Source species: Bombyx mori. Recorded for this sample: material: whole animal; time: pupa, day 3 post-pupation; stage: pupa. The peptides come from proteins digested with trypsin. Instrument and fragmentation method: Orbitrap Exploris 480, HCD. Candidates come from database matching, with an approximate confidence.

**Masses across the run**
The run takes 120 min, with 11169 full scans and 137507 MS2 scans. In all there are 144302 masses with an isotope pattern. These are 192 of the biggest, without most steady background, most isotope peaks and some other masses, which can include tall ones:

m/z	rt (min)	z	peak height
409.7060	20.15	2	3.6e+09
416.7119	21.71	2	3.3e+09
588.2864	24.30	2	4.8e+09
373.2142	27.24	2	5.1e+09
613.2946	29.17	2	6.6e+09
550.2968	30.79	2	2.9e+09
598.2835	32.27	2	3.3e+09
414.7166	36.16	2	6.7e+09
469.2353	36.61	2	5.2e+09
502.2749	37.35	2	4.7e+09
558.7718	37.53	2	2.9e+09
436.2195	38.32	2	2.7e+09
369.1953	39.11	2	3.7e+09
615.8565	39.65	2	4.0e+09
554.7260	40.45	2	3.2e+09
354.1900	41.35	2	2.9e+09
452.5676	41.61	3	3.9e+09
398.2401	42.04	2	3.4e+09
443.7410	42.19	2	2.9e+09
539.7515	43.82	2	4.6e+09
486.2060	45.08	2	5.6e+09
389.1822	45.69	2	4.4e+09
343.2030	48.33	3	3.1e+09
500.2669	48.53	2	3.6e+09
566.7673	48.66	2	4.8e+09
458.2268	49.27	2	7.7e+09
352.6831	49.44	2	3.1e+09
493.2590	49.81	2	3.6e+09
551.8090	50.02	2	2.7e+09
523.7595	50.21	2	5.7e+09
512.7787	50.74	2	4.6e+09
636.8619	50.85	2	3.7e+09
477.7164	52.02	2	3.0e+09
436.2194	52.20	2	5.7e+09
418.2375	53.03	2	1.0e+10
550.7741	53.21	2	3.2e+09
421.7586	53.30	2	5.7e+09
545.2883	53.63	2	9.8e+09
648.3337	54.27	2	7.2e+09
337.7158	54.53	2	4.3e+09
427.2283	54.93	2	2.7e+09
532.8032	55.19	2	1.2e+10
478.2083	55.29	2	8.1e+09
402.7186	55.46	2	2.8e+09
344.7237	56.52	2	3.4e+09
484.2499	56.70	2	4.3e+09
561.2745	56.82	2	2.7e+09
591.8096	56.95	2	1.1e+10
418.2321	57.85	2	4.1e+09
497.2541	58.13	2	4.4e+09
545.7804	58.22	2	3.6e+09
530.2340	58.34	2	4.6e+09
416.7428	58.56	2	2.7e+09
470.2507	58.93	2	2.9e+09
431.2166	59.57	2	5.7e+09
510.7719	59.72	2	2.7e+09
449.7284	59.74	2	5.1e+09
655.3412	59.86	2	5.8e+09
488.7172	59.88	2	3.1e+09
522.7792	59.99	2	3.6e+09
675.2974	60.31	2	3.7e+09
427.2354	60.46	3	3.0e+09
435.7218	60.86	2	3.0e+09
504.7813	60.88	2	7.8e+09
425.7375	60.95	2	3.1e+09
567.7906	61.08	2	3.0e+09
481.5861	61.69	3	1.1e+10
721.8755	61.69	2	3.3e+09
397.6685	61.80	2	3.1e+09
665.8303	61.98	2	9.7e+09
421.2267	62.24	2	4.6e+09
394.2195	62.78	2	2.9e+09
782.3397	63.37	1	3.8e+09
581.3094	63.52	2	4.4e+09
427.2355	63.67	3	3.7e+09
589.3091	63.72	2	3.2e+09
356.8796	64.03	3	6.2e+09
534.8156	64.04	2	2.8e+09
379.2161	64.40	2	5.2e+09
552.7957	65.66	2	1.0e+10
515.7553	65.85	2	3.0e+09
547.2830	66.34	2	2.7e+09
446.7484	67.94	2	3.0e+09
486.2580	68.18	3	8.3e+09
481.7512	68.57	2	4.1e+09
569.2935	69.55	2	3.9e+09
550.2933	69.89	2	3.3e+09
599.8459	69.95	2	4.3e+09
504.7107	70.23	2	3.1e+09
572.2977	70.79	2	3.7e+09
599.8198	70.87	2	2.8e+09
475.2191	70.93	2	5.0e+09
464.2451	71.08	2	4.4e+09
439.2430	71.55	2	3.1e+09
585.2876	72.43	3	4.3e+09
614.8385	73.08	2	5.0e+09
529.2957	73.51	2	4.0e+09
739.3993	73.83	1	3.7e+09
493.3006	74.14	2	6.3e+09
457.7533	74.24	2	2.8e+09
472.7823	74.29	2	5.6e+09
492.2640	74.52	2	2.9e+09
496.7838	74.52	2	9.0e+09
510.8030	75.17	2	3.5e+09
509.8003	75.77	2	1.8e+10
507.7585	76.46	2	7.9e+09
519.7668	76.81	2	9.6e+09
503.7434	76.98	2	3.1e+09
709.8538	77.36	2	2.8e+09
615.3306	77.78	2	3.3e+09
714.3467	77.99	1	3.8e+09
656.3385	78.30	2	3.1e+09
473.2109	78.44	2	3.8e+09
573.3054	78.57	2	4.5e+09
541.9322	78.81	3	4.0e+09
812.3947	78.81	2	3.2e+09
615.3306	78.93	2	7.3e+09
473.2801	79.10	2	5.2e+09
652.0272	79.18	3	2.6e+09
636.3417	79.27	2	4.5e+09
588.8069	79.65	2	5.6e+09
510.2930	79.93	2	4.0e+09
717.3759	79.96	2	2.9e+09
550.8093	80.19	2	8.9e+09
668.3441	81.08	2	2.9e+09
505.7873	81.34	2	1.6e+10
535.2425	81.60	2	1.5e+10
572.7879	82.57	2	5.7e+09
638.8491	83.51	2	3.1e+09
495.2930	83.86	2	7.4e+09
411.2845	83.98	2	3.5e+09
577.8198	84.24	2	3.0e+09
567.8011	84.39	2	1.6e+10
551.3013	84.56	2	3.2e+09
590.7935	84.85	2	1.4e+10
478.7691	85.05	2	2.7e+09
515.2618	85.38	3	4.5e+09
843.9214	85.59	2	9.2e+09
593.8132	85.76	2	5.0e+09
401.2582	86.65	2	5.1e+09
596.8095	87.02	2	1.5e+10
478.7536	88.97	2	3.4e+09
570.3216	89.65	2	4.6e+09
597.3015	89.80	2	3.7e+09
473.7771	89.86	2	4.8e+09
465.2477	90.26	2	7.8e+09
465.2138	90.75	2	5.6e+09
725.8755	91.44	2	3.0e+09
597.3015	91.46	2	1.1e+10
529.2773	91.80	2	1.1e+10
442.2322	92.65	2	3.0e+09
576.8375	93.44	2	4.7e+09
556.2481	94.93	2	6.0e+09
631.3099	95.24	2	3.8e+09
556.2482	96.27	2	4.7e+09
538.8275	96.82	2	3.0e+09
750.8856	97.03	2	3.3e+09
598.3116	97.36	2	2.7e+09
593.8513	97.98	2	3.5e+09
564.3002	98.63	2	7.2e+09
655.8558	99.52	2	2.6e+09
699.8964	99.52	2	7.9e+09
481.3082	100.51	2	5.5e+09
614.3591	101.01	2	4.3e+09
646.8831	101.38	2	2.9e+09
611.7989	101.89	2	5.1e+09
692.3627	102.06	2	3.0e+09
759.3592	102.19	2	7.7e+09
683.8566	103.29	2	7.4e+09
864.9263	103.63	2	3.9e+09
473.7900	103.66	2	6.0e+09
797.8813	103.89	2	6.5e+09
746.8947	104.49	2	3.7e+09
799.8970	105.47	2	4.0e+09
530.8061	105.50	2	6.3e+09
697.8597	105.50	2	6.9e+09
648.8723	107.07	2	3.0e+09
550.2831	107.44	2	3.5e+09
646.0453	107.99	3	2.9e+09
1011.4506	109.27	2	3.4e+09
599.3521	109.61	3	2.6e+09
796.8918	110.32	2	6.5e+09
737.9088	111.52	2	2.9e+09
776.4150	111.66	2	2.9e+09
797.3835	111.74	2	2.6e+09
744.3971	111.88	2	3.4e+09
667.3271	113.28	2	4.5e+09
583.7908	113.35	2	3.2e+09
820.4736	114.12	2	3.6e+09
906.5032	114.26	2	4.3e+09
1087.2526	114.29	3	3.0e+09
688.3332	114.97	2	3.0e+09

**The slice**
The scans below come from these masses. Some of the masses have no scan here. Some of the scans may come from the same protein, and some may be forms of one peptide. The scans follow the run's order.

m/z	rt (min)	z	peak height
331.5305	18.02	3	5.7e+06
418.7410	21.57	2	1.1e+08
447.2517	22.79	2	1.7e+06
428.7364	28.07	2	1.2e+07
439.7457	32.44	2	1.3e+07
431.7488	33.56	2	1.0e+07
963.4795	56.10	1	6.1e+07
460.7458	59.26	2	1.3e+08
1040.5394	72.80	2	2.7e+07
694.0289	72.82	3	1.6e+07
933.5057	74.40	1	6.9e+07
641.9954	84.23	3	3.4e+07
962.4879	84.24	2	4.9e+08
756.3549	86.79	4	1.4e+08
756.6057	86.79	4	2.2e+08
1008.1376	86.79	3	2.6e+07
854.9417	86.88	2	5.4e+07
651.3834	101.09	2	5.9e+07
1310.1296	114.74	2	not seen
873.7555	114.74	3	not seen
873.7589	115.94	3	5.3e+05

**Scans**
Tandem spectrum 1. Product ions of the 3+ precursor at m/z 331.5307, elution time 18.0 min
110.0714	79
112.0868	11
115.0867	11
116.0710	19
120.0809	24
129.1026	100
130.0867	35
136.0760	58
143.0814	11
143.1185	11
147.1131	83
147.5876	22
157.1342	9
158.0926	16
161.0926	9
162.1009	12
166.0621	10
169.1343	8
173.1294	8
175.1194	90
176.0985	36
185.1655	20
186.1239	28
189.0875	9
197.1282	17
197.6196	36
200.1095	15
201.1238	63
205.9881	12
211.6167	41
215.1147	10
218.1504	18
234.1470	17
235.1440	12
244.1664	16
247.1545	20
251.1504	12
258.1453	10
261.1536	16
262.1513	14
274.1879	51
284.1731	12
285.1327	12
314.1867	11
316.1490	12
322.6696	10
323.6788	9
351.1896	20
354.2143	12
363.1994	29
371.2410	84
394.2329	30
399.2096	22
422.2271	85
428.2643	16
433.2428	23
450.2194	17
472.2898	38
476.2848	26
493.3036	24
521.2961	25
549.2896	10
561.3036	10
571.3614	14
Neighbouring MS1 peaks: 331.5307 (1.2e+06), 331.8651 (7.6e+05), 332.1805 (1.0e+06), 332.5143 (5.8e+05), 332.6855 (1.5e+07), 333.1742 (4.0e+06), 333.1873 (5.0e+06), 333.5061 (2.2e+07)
Best match: RHGAVTPVR
Chance of being right: 99%
Other possibilities: n/a
Source protein: Peptidase C1A papain C-terminal domain-containing protein (A0A8R1WHM5)
Peaks accounted for:
ion	m/z
y1	175.1194
y2	274.1879
y3	371.2410
y3++	186.1239
y4	472.2898
y5	571.3614
b2++	147.5876
b3	351.1896
b3++	176.0985
b4	422.2271
b4++	211.6167
b5	521.2961
b5++	261.1536
y1-NH3	158.0926
y3-NH3	354.2143
a4	394.2329
a5	493.3036
imm. H	110.0714
imm. R-NH3	112.0868

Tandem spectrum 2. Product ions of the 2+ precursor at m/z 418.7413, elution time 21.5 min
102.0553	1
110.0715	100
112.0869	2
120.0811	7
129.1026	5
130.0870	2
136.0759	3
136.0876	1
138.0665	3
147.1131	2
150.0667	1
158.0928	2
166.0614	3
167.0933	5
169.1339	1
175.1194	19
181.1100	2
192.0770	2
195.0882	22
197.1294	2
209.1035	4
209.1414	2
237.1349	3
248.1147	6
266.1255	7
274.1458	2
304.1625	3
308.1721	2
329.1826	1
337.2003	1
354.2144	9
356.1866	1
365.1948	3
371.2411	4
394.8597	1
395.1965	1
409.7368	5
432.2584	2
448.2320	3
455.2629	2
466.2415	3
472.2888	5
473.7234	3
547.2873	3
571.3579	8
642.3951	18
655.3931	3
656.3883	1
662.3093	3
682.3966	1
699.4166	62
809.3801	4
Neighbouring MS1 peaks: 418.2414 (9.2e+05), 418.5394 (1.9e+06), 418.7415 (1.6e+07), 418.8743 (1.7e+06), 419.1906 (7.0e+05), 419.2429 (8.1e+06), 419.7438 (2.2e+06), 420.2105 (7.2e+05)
Relative to scan 1, the neutral mass is about 156.10 Da lighter. Recurring here: scan 1's y1, y3, y4 and y5. Moved by the same mass: that scan's b3 to 195.0882 (b2 here), b4 to 266.1255 (b3 here), b5 to 365.1948 (b4 here).
Best match: HGAVTPVR
Chance of being right: 99%
Other possibilities: n/a
Source protein: Peptidase C1A papain C-terminal domain-containing protein (A0A8R1WHM5)
Peaks accounted for:
ion	m/z
y1	175.1194
y3	371.2411
y4	472.2888
y5	571.3579
y6	642.3951
y7	699.4166
b2	195.0882
b3	266.1255
b4	365.1948
b5	466.2415
y1-NH3	158.0928
y3-NH3	354.2144
y4-NH3	455.2629
y7-NH3	682.3966
b3-H2O	248.1147
b5-H2O	448.2320
a2	167.0933
a4	337.2003
precursor-H2O++	409.7368
int(PV-CO)	169.1339
int(PV)	197.1294
int(GAVT)	329.1826
imm. H	110.0715
imm. R-NH3	112.0869

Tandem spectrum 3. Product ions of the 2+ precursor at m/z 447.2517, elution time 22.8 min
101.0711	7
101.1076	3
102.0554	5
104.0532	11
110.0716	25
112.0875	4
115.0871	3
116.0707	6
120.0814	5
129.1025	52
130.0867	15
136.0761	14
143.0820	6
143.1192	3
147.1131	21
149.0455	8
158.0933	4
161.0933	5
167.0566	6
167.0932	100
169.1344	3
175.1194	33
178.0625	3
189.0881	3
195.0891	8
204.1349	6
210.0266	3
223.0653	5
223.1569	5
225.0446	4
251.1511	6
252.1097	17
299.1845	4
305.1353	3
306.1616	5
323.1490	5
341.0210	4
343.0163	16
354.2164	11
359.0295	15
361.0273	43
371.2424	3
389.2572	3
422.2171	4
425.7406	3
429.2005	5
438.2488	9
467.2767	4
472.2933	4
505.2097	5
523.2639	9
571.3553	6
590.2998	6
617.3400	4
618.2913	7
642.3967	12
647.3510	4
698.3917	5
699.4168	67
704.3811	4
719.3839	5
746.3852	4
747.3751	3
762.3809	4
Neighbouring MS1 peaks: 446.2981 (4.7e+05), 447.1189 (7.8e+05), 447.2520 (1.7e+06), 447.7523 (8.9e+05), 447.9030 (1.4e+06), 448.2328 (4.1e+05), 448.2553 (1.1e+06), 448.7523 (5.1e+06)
Relative to scan 2, this peptide measures about 57.02 Da heavier. The peaks in common include scan 2's y1, y3, y4, y5, y6 and y7. Shifted by that mass: that scan's b2 to 252.1097, b3 to 323.1490, b4 to 422.2171, b5 to 523.2639.
Best match: H[+57.0215]GAVTPVR
Chance of being right: 80%
Other possibilities: [+57.0215]-HGAVTPVR [10%]
Source protein: Peptidase C1A papain C-terminal domain-containing protein (A0A8R1WHM5)
Peaks accounted for, assuming the first:
ion	m/z
y1	175.1194
y3	371.2424
y4	472.2933
y5	571.3553
y6	642.3967
y7	699.4168
b2	252.1097
b3	323.1490
b4	422.2171
b5	523.2639
b7	719.3839
y1-NH3	158.0933
y3-NH3	354.2164
b3-H2O	305.1353
a1	167.0932
precursor-H2O++	438.2488
imm. H	110.0716
imm. R-NH3	112.0875

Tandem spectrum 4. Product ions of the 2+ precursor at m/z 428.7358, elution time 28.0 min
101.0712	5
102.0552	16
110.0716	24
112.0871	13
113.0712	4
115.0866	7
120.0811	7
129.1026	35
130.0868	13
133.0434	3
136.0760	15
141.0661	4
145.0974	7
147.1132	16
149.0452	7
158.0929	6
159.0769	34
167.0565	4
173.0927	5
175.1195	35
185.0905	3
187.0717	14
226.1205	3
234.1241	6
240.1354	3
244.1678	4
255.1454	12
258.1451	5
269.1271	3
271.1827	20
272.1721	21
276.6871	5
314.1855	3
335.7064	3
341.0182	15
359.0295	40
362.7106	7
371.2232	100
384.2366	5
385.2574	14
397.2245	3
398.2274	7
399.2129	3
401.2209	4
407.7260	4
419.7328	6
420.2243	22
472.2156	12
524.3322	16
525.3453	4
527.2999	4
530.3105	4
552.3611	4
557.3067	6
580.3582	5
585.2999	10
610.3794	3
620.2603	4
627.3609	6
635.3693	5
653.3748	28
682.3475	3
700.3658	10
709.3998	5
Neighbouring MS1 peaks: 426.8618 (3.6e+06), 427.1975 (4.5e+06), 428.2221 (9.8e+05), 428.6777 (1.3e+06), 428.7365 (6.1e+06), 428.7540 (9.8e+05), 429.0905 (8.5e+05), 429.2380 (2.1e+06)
Best match: DAERLPR
Chance of being right: 99%
Other possibilities: n/a
Source protein: Peptidase C1A papain C-terminal domain-containing protein (A0A8R1WHM5)
Peaks accounted for:
ion	m/z
y1	175.1195
y2	272.1721
y3	385.2574
y4++	271.1827
y5++	335.7064
y6++	371.2232
b2	187.0717
b4	472.2156
b5	585.2999
b6	682.3475
y1-NH3	158.0929
y2-NH3	255.1454
y4-NH3	524.3322
y5-NH3	653.3748
y6-NH3++	362.7106
a2	159.0769
a5	557.3067
precursor-H2O++	419.7328
precursor-NH3++	420.2243
imm. E	102.0552
imm. R-NH3	112.0871

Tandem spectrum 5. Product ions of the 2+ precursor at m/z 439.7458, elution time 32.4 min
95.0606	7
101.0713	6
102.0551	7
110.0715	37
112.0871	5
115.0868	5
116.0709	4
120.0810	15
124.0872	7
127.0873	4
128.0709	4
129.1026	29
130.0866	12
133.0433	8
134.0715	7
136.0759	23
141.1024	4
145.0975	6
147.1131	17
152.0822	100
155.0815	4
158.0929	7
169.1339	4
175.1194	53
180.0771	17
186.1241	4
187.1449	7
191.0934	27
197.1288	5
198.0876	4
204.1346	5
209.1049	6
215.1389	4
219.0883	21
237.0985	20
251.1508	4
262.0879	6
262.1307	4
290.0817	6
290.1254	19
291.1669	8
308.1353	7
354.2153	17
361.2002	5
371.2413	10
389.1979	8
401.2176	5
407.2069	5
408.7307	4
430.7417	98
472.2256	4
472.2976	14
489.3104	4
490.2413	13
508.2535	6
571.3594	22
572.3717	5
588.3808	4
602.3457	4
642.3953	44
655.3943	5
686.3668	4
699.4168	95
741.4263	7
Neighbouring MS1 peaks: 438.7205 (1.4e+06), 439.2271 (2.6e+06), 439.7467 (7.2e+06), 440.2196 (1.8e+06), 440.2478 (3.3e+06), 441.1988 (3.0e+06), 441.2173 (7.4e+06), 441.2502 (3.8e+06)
Compared with scan 2, this peptide measures about 42.01 Da heavier. Shared peaks include that scan's y1, y3, y5, y6 and y7. Shifted by that mass: scan 2's b2 to 237.0985, b3 to 308.1353, b4 to 407.2069, b5 to 508.2535.
Best match: [+42.0106]-HGAVTPVR
Chance of being right: 85%
Other possibilities: n/a
Source protein: Peptidase C1A papain C-terminal domain-containing protein (A0A8R1WHM5)
Peaks accounted for:
ion	m/z
y1	175.1194
y3	371.2413
y5	571.3594
y6	642.3953
y7	699.4168
b1	180.0771
b2	237.0985
b3	308.1353
b4	407.2069
b5	508.2535
y1-NH3	158.0929
y3-NH3	354.2153
b2-H2O	219.0883
b3-H2O	290.1254
b4-H2O	389.1979
b5-H2O	490.2413
b7-H2O	686.3668
a1	152.0822
a2	209.1049
precursor-H2O++	430.7417
int(PV-CO)	169.1339
int(PV)	197.1288
imm. H	110.0715
imm. R-NH3	112.0871

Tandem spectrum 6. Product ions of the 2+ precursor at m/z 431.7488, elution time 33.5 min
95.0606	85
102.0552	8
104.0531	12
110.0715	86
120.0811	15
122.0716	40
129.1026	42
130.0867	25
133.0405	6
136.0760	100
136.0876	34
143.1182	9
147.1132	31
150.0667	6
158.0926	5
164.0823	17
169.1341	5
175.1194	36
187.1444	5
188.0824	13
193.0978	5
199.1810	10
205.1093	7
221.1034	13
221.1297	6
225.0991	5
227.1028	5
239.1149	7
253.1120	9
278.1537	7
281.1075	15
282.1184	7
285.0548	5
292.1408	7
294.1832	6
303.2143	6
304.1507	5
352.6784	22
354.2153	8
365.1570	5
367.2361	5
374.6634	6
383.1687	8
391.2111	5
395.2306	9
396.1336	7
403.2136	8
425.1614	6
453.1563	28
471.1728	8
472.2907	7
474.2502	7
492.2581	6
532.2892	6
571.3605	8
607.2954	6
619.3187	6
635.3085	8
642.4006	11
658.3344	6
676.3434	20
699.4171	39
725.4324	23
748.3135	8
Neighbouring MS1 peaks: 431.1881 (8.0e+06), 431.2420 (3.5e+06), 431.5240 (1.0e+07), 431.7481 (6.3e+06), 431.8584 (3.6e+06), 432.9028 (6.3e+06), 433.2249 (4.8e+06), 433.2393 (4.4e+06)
Compared with scan 2, the neutral mass is about 26.01 Da heavier. Recurring here: scan 2's y1, y4, y5, y6 and y7. Shifted by that mass: scan 2's b2 to 221.1034, b3 to 292.1408, b4 to 391.2111, b5 to 492.2581.
Best match: [+26.0157]-HGAVTPVR
Chance of being right: 80%
Other possibilities: n/a
Source protein: Peptidase C1A papain C-terminal domain-containing protein (A0A8R1WHM5), if the peptide is right
Peaks accounted for:
ion	m/z
y1	175.1194
y4	472.2907
y5	571.3605
y6	642.4006
y7	699.4171
b1	164.0823
b2	221.1034
b3	292.1408
b4	391.2111
b5	492.2581
y1-NH3	158.0926
y3-NH3	354.2153
b5-H2O	474.2502
a1	136.0876
imm. H	110.0715

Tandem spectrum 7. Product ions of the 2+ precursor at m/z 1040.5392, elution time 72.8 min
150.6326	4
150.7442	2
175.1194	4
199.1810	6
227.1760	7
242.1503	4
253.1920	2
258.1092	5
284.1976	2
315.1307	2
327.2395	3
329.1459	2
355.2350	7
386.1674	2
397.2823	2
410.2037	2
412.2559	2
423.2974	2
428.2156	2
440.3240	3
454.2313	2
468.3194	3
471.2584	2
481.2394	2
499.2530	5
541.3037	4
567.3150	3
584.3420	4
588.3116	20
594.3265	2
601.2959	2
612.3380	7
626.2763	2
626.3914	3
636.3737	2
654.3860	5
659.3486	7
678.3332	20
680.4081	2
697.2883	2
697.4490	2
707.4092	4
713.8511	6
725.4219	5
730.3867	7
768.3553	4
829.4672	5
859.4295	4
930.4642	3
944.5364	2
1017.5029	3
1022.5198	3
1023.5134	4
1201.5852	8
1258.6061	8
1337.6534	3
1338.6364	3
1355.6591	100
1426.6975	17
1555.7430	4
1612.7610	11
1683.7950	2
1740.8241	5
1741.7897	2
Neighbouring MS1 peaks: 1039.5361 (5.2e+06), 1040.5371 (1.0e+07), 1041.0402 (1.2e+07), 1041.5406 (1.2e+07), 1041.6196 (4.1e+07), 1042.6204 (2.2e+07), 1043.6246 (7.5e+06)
Best match: LLLGAGEAPGPSSAEAAPTSQR
Chance of being right: 99%
Other possibilities: n/a
Source protein: Peptidase C1A papain C-terminal domain-containing protein (A0A8R1WHM5)
Peaks accounted for:
ion	m/z
y1	175.1194
y5	588.3116
y6	659.3486
y7	730.3867
y8	859.4295
y9	930.4642
y10	1017.5029
y12	1201.5852
y12++	601.2959
y13	1258.6061
y14	1355.6591
y14++	678.3332
y15	1426.6975
y15++	713.8511
y16	1555.7430
y17	1612.7610
y18	1683.7950
y19	1740.8241
b2	227.1760
b4	397.2823
b5	468.3194
b7	654.3860
b8	725.4219
y14-H2O	1337.6534
y14-NH3	1338.6364
b7-H2O	636.3737
b8-H2O	707.4092
a2	199.1810
a5	440.3240
a7	626.3914
int(LGA)	242.1503
int(AGE)	258.1092
int(LLG)	284.1976
int(GAGE)	315.1307
int(AGEA)	329.1459
int(LLGA)	355.2350

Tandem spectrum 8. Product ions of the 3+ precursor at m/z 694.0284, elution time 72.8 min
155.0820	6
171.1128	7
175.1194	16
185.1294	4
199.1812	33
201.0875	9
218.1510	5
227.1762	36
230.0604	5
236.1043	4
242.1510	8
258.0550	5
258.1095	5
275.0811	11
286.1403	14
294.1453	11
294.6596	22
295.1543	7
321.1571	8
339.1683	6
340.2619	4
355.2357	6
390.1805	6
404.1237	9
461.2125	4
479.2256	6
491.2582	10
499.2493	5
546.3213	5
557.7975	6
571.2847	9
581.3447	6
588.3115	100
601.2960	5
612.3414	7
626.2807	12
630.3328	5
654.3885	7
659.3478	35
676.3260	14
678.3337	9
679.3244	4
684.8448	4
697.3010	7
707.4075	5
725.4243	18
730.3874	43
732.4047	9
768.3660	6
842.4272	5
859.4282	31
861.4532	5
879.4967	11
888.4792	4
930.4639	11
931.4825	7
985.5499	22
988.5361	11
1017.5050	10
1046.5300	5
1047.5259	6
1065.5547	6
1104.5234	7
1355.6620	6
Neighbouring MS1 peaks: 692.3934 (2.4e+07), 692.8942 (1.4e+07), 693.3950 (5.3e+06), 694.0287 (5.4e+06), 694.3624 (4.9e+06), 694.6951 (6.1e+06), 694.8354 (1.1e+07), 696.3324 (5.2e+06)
Same neutral mass as scan 7, in a different charge state and at about the same time. Recurring here: scan 7's y6, y7, y8, y9, y10, y12++, y14 and y14++.
Best match: LLLGAGEAPGPSSAEAAPTSQR
Chance of being right: 99%
Other possibilities: n/a
Source protein: Peptidase C1A papain C-terminal domain-containing protein (A0A8R1WHM5)
Peaks accounted for:
ion	m/z
y1	175.1194
y4	491.2582
y5	588.3115
y5++	294.6596
y6	659.3478
y7	730.3874
y8	859.4282
y9	930.4639
y10	1017.5050
y11	1104.5234
y12++	601.2960
y14	1355.6620
y14++	678.3337
b2	227.1762
b3	340.2619
b7	654.3885
b8	725.4243
b10	879.4967
y5-NH3	571.2847
b8-H2O	707.4075
a2	199.1812
int(PG)	155.0820
int(LG)	171.1128
int(EA)	201.0875
int(LGA)	242.1510
int(AGE)	258.1095
int(PTS)	286.1403
int(PGPS)	339.1683
int(LLGA)	355.2357

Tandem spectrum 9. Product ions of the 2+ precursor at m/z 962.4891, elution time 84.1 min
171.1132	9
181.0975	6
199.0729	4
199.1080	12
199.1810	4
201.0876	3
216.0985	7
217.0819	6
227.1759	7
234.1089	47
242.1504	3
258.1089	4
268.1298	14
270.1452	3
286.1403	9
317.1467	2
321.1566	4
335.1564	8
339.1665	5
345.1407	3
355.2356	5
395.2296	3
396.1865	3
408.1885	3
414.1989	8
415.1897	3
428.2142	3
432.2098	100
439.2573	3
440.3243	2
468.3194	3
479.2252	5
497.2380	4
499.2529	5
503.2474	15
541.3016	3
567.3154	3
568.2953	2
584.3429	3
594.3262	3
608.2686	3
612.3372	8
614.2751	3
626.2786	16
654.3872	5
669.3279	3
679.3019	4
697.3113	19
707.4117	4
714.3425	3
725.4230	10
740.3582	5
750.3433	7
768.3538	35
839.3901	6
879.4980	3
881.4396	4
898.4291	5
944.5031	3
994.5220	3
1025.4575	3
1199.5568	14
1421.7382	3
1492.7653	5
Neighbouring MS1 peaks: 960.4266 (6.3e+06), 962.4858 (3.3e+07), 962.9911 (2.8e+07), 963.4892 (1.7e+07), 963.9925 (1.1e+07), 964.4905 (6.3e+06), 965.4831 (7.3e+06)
Relative to scan 8, this peptide measures about 156.10 Da lighter. The peaks in common include that scan's b2, b7, b8 and b10. Moved by the same mass: that scan's y4 to 335.1564 (y3 here), y5 to 432.2098 (y4 here), y6 to 503.2474 (y5 here), y14 to 1199.5568 (y13 here).
Best match: LLLGAGEAPGPSSAEAAPTSQ
Chance of being right: 90%
Other possibilities: n/a
Source protein: Peptidase C1A papain C-terminal domain-containing protein (A0A8R1WHM5)
Peaks accounted for:
ion	m/z
y2	234.1089
y3	335.1564
y4	432.2098
y5	503.2474
y13	1199.5568
b2	227.1759
b5	468.3194
b7	654.3872
b8	725.4230
b10	879.4980
b16	1421.7382
b17	1492.7653
y2-H2O	216.0985
y2-NH3	217.0819
y3-H2O	317.1467
y4-H2O	414.1989
b8-H2O	707.4117
a2	199.1810
a5	440.3243
int(LG)	171.1132
int(PT-H2O)	181.0975
int(PT)	199.1080
int(EA)	201.0876
int(LGA)	242.1504
int(AGE)	258.1089
int(PTS-H2O)	268.1298
int(APT)	270.1452
int(PTS)	286.1403
int(PGPS)	339.1665
int(LLGA)	355.2356
int(PGPSSA)	497.2380

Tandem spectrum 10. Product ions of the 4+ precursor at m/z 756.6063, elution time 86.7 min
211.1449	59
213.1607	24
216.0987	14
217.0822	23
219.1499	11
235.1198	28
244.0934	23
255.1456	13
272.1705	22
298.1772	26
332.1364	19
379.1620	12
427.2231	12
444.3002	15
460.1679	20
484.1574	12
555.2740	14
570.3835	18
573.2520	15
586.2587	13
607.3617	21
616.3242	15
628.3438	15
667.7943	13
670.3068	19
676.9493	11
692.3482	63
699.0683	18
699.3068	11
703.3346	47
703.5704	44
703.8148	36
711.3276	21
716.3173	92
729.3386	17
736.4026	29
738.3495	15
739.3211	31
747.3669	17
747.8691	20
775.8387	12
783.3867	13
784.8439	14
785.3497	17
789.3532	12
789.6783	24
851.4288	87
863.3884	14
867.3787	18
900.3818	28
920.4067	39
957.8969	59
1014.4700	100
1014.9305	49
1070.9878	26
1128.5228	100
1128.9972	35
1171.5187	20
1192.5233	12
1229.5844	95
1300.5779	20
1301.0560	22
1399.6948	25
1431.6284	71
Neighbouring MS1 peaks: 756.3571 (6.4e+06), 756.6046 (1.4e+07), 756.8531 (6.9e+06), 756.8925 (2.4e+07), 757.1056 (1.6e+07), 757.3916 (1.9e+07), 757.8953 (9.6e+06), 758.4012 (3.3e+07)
Best match: LVPLSEQDLIDC[+57.0215]AHPYGGHGC[+57.0215]SGTWPR isolated at M+1
Chance of being right: 99%
Other possibilities: n/a
Source protein: Peptidase C1A papain C-terminal domain-containing protein (A0A8R1WHM5)
Peaks accounted for:
ion	m/z
y2	272.1705
y5	616.3242
y7	863.3884
y8	920.4067
y11	1171.5187
y11++	586.2587
y12++	667.7943
y13	1431.6284
y13++	716.3173
y14++	784.8439
y16++	900.3818
y17++	957.8969
y19++	1070.9878
y21++	1192.5233
y23++	1300.5779
y23+++	867.3787
b2	213.1607
y2-NH3	255.1456
y14-H2O++	775.8387
int(PLS)	298.1772
int(PLSE)	427.2231
int(SEQD)	460.1679
int(PLSEQD)	670.3068
y14++ 13C	785.3497

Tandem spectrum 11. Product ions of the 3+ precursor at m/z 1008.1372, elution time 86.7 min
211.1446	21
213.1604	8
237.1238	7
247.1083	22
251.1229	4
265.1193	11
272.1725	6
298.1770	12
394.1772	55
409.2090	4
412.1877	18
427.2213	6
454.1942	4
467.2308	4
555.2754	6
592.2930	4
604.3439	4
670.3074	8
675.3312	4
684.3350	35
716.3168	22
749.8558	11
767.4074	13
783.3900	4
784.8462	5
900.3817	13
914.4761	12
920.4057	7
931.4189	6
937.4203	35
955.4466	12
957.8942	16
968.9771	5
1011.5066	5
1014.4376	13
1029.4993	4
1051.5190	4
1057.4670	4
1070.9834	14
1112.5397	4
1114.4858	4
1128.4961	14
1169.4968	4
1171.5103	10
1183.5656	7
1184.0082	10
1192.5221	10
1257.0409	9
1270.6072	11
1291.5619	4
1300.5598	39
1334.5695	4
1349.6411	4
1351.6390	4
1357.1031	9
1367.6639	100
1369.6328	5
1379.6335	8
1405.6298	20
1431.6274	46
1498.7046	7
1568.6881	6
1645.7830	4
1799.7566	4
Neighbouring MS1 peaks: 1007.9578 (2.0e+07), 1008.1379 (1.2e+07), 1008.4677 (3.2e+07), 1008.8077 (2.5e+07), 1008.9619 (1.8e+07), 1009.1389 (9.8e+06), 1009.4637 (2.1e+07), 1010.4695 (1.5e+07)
Best match: LVPLSEQDLIDC[+57.0215]AHPYGGHGC[+57.0215]SGTWPR
Chance of being right: 99%
Other possibilities: n/a
Source protein: Peptidase C1A papain C-terminal domain-containing protein (A0A8R1WHM5)
Peaks accounted for:
ion	m/z
y2	272.1725
y8	920.4057
y9	1057.4670
y10	1114.4858
y11	1171.5103
y12	1334.5695
y13	1431.6274
y13++	716.3168
y14	1568.6881
y14++	784.8462
y16	1799.7566
y16++	900.3817
y17++	957.8942
y18++	1014.4376
y19++	1070.9834
y20++	1128.4961
y21++	1192.5221
y22++	1257.0409
y23++	1300.5598
y24++	1357.1031
y25++	1405.6298
y25+++	937.4203
b2	213.1604
y21-NH3++	1184.0082
y23-H2O++	1291.5619
int(PLS)	298.1770
int(PLSE)	427.2213
int(PLSEQ)	555.2754
int(PLSEQD)	670.3074

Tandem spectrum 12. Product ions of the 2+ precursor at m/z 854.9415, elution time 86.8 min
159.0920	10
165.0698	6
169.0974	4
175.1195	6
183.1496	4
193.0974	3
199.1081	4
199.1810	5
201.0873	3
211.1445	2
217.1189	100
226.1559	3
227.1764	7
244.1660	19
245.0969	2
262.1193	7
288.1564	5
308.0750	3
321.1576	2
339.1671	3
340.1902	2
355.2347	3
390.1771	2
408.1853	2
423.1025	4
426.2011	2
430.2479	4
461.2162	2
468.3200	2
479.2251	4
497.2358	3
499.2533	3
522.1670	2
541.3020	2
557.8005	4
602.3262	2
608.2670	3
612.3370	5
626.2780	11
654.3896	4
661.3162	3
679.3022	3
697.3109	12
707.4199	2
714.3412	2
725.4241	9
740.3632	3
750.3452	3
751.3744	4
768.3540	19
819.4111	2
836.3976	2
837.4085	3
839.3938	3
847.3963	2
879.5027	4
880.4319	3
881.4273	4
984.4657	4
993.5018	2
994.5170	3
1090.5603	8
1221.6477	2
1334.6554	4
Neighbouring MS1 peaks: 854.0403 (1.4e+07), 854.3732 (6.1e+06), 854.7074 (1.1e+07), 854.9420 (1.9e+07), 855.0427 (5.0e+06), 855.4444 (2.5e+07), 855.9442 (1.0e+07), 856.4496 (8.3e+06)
Relative to scan 9, the neutral mass is about 215.10 Da lighter. Shared peaks include that scan's b2, b5, b7, b8 and b10. Shifted by that mass: that scan's y4 to 217.1189 (y2 here), y5 to 288.1564 (y3 here), y13 to 984.4657 (y11 here).
Best match: LLLGAGEAPGPSSAEAAPT
Chance of being right: 90%
Other possibilities: n/a
Source protein: Peptidase C1A papain C-terminal domain-containing protein (A0A8R1WHM5)
Peaks accounted for:
ion	m/z
y2	217.1189
y3	288.1564
y11	984.4657
b2	227.1764
b5	468.3200
b7	654.3896
b8	725.4241
b10	879.5027
b14	1221.6477
y2-H2O	199.1081
b8-H2O	707.4199
a2	199.1810
int(PGPS)	339.1671
int(LLGA)	355.2347
int(PGPSS)	426.2011
int(PGPSSA)	497.2358

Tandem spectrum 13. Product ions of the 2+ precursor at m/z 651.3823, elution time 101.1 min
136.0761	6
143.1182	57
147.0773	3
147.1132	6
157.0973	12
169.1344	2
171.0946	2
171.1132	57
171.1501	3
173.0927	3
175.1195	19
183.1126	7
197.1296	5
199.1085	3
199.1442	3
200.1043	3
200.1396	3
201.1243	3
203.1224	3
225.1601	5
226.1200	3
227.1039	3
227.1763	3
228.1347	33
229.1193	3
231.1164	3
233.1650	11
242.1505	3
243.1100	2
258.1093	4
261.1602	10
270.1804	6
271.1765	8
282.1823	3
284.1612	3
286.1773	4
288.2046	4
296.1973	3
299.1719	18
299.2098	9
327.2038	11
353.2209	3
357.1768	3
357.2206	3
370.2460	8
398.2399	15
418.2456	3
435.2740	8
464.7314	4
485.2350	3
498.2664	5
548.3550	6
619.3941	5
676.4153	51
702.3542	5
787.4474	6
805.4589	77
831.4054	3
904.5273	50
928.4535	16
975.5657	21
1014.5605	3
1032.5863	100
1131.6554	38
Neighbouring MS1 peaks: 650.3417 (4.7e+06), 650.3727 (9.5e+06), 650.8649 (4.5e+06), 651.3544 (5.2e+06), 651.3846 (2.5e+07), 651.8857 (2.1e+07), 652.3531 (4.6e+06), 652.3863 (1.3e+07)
Best match: AVVGAVEGALFLR
Chance of being right: 99%
Other possibilities: n/a
Source protein: Peptidase C1A papain C-terminal domain-containing protein (A0A8R1WHM5)
Peaks accounted for:
ion	m/z
y1	175.1195
y2	288.2046
y3	435.2740
y4	548.3550
y5	619.3941
y6	676.4153
y7	805.4589
y8	904.5273
y9	975.5657
y10	1032.5863
y11	1131.6554
b2	171.1132
b3	270.1804
b4	327.2038
b5	398.2399
b11	1014.5605
y2-NH3	271.1765
y3-NH3	418.2456
y7-H2O	787.4474
a2	143.1182
a4	299.2098
a5	370.2460
int(VG)	157.0973
int(VV-CO)	171.1501
int(VV)	199.1442
int(VE-CO)	201.1243
int(VGA)	228.1347
int(VE)	229.1193
int(LF-CO)	233.1650
int(GAL)	242.1505
int(EGA)	258.1093
int(LF)	261.1602
int(GAVE)	357.1768

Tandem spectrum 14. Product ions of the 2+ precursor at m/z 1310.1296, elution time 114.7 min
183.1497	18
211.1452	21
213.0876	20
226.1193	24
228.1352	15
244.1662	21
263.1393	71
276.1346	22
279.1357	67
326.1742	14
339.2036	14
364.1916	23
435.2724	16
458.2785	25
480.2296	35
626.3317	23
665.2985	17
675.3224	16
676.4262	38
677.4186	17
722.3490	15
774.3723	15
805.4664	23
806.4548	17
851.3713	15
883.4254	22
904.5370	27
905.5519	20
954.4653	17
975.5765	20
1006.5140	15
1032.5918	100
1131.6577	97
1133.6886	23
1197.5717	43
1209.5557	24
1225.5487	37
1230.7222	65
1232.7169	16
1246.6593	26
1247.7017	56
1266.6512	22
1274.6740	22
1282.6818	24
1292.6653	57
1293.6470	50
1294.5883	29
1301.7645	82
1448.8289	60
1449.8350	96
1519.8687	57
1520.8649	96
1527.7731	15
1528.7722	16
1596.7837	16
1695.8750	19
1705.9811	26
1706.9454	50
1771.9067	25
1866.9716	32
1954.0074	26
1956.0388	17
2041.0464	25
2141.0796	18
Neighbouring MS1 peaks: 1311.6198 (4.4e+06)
Against scan 13, this peptide measures about 1317.49 Da heavier. Recurring here: that scan's y3, y6, y7, y8, y9, y10 and y11.
Best match: FQGSC[+57.0215]SSC[+57.0215]WAFAVVGAVEGALFLR
Chance of being right: 99%
Other possibilities: n/a
Source protein: Peptidase C1A papain C-terminal domain-containing protein (A0A8R1WHM5)
Peaks accounted for:
ion	m/z
y3	435.2724
y6	676.4262
y7	805.4664
y8	904.5370
y9	975.5765
y10	1032.5918
y11	1131.6577
y12	1230.7222
y13	1301.7645
y14	1448.8289
y15	1519.8687
y16	1705.9811
b2	276.1346
int(VGA)	228.1352
y14 13C	1449.8350
y15 13C	1520.8649

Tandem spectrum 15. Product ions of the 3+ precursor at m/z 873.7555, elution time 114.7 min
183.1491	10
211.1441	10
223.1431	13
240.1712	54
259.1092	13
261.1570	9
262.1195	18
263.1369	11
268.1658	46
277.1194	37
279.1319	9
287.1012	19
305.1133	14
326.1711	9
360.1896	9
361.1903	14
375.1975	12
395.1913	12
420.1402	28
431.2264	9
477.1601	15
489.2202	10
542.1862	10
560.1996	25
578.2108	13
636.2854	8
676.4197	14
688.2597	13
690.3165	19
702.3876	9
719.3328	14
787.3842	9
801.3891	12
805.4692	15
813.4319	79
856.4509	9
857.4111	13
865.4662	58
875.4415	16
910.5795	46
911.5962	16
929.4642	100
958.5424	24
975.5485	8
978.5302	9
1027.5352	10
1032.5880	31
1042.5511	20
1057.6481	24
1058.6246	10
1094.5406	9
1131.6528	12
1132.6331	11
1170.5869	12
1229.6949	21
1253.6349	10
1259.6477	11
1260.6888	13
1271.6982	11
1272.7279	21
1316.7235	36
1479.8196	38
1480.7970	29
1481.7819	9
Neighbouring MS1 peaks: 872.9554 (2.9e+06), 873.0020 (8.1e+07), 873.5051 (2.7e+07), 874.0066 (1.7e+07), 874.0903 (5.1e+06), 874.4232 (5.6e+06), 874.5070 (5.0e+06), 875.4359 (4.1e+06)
Same neutral mass as scan 14, in a different charge state and at about the same time. Recurring here: scan 14's y6, y7, y10 and y11.
Best match: FQGSC[+57.0215]SSC[+57.0215]WAFAVVGAVEGALFLR
Chance of being right: 60%
Other possibilities: n/a
Source protein: Peptidase C1A papain C-terminal domain-containing protein (A0A8R1WHM5), if the peptide is right
Peaks accounted for:
ion	m/z
y6	676.4197
y7	805.4692
y9	975.5485
y10	1032.5880
y11	1131.6528
y9-NH3	958.5424
b2-NH3	259.1092

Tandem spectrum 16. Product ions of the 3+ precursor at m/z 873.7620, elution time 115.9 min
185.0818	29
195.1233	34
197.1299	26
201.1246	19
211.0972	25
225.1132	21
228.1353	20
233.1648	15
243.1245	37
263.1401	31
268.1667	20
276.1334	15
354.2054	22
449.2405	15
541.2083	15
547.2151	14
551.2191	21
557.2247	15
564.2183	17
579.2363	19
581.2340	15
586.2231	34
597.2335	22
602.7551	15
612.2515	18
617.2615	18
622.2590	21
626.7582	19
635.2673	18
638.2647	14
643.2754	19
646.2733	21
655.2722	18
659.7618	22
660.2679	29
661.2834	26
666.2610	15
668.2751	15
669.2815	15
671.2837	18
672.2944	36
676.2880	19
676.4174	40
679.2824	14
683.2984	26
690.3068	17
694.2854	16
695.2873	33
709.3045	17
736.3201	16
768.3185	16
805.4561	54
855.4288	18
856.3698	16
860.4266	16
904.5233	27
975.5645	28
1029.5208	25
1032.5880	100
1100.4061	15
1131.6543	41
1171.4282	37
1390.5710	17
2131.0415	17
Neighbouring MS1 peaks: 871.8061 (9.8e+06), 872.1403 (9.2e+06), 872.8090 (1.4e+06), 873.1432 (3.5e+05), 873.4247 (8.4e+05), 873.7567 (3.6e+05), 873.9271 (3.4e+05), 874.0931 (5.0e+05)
Same neutral mass as scan 14, in a different charge state. The peaks in common include that scan's b2, y6, y7, y8, y9, y10 and y11.
Best match: FQGSC[+57.0215]SSC[+57.0215]WAFAVVGAVEGALFLR
Chance of being right: 90%
Other possibilities: n/a
Source protein: Peptidase C1A papain C-terminal domain-containing protein (A0A8R1WHM5)
Peaks accounted for:
ion	m/z
y6	676.4174
y7	805.4561
y8	904.5233
y9	975.5645
y10	1032.5880
y11	1131.6543
b2	276.1334
b9	1100.4061
b10	1171.4282
int(VGA)	228.1353

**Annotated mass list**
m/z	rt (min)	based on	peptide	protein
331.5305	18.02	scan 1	RHGAVTPVR	Peptidase C1A papain C-terminal domain-containing protein (A0A8R1WHM5)
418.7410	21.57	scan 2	HGAVTPVR	Peptidase C1A papain C-terminal domain-containing protein (A0A8R1WHM5)
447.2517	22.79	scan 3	H[+57.0215]GAVTPVR (site uncertain)	Peptidase C1A papain C-terminal domain-containing protein (A0A8R1WHM5)
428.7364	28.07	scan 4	DAERLPR	Peptidase C1A papain C-terminal domain-containing protein (A0A8R1WHM5)
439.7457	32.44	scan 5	[+42.0106]-HGAVTPVR	Peptidase C1A papain C-terminal domain-containing protein (A0A8R1WHM5)
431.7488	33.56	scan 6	[+26.0157]-HGAVTPVR (uncertain)	Peptidase C1A papain C-terminal domain-containing protein (A0A8R1WHM5), if the peptide is right
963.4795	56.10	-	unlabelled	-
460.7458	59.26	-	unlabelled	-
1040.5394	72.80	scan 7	LLLGAGEAPGPSSAEAAPTSQR	Peptidase C1A papain C-terminal domain-containing protein (A0A8R1WHM5)
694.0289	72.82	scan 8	LLLGAGEAPGPSSAEAAPTSQR	Peptidase C1A papain C-terminal domain-containing protein (A0A8R1WHM5)
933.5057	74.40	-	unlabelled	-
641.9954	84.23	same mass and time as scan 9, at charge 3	LLLGAGEAPGPSSAEAAPTSQ	Peptidase C1A papain C-terminal domain-containing protein (A0A8R1WHM5)
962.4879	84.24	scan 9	LLLGAGEAPGPSSAEAAPTSQ	Peptidase C1A papain C-terminal domain-containing protein (A0A8R1WHM5)
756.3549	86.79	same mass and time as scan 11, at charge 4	LVPLSEQDLIDC[+57.0215]AHPYGGHGC[+57.0215]SGTWPR	Peptidase C1A papain C-terminal domain-containing protein (A0A8R1WHM5)
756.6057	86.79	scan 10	LVPLSEQDLIDC[+57.0215]AHPYGGHGC[+57.0215]SGTWPR isolated at M+1	Peptidase C1A papain C-terminal domain-containing protein (A0A8R1WHM5)
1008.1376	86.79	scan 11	LVPLSEQDLIDC[+57.0215]AHPYGGHGC[+57.0215]SGTWPR	Peptidase C1A papain C-terminal domain-containing protein (A0A8R1WHM5)
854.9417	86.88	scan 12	LLLGAGEAPGPSSAEAAPT	Peptidase C1A papain C-terminal domain-containing protein (A0A8R1WHM5)
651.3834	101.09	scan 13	AVVGAVEGALFLR	Peptidase C1A papain C-terminal domain-containing protein (A0A8R1WHM5)
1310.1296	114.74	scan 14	FQGSC[+57.0215]SSC[+57.0215]WAFAVVGAVEGALFLR	Peptidase C1A papain C-terminal domain-containing protein (A0A8R1WHM5)
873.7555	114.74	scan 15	FQGSC[+57.0215]SSC[+57.0215]WAFAVVGAVEGALFLR (uncertain)	Peptidase C1A papain C-terminal domain-containing protein (A0A8R1WHM5), if the peptide is right
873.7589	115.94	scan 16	FQGSC[+57.0215]SSC[+57.0215]WAFAVVGAVEGALFLR	Peptidase C1A papain C-terminal domain-containing protein (A0A8R1WHM5)

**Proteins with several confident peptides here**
- Scans 1, 2, 3, 4, 5, 7, 8, 9, 10, 11, 12, 13, 14 and 16: 9 peptides of Peptidase C1A papain C-terminal domain-containing protein (A0A8R1WHM5). These scans cover residues 526-547, 552-558, 564-596 and 600-626 of its 820 residues. Scans 6 and 15 may belong here too.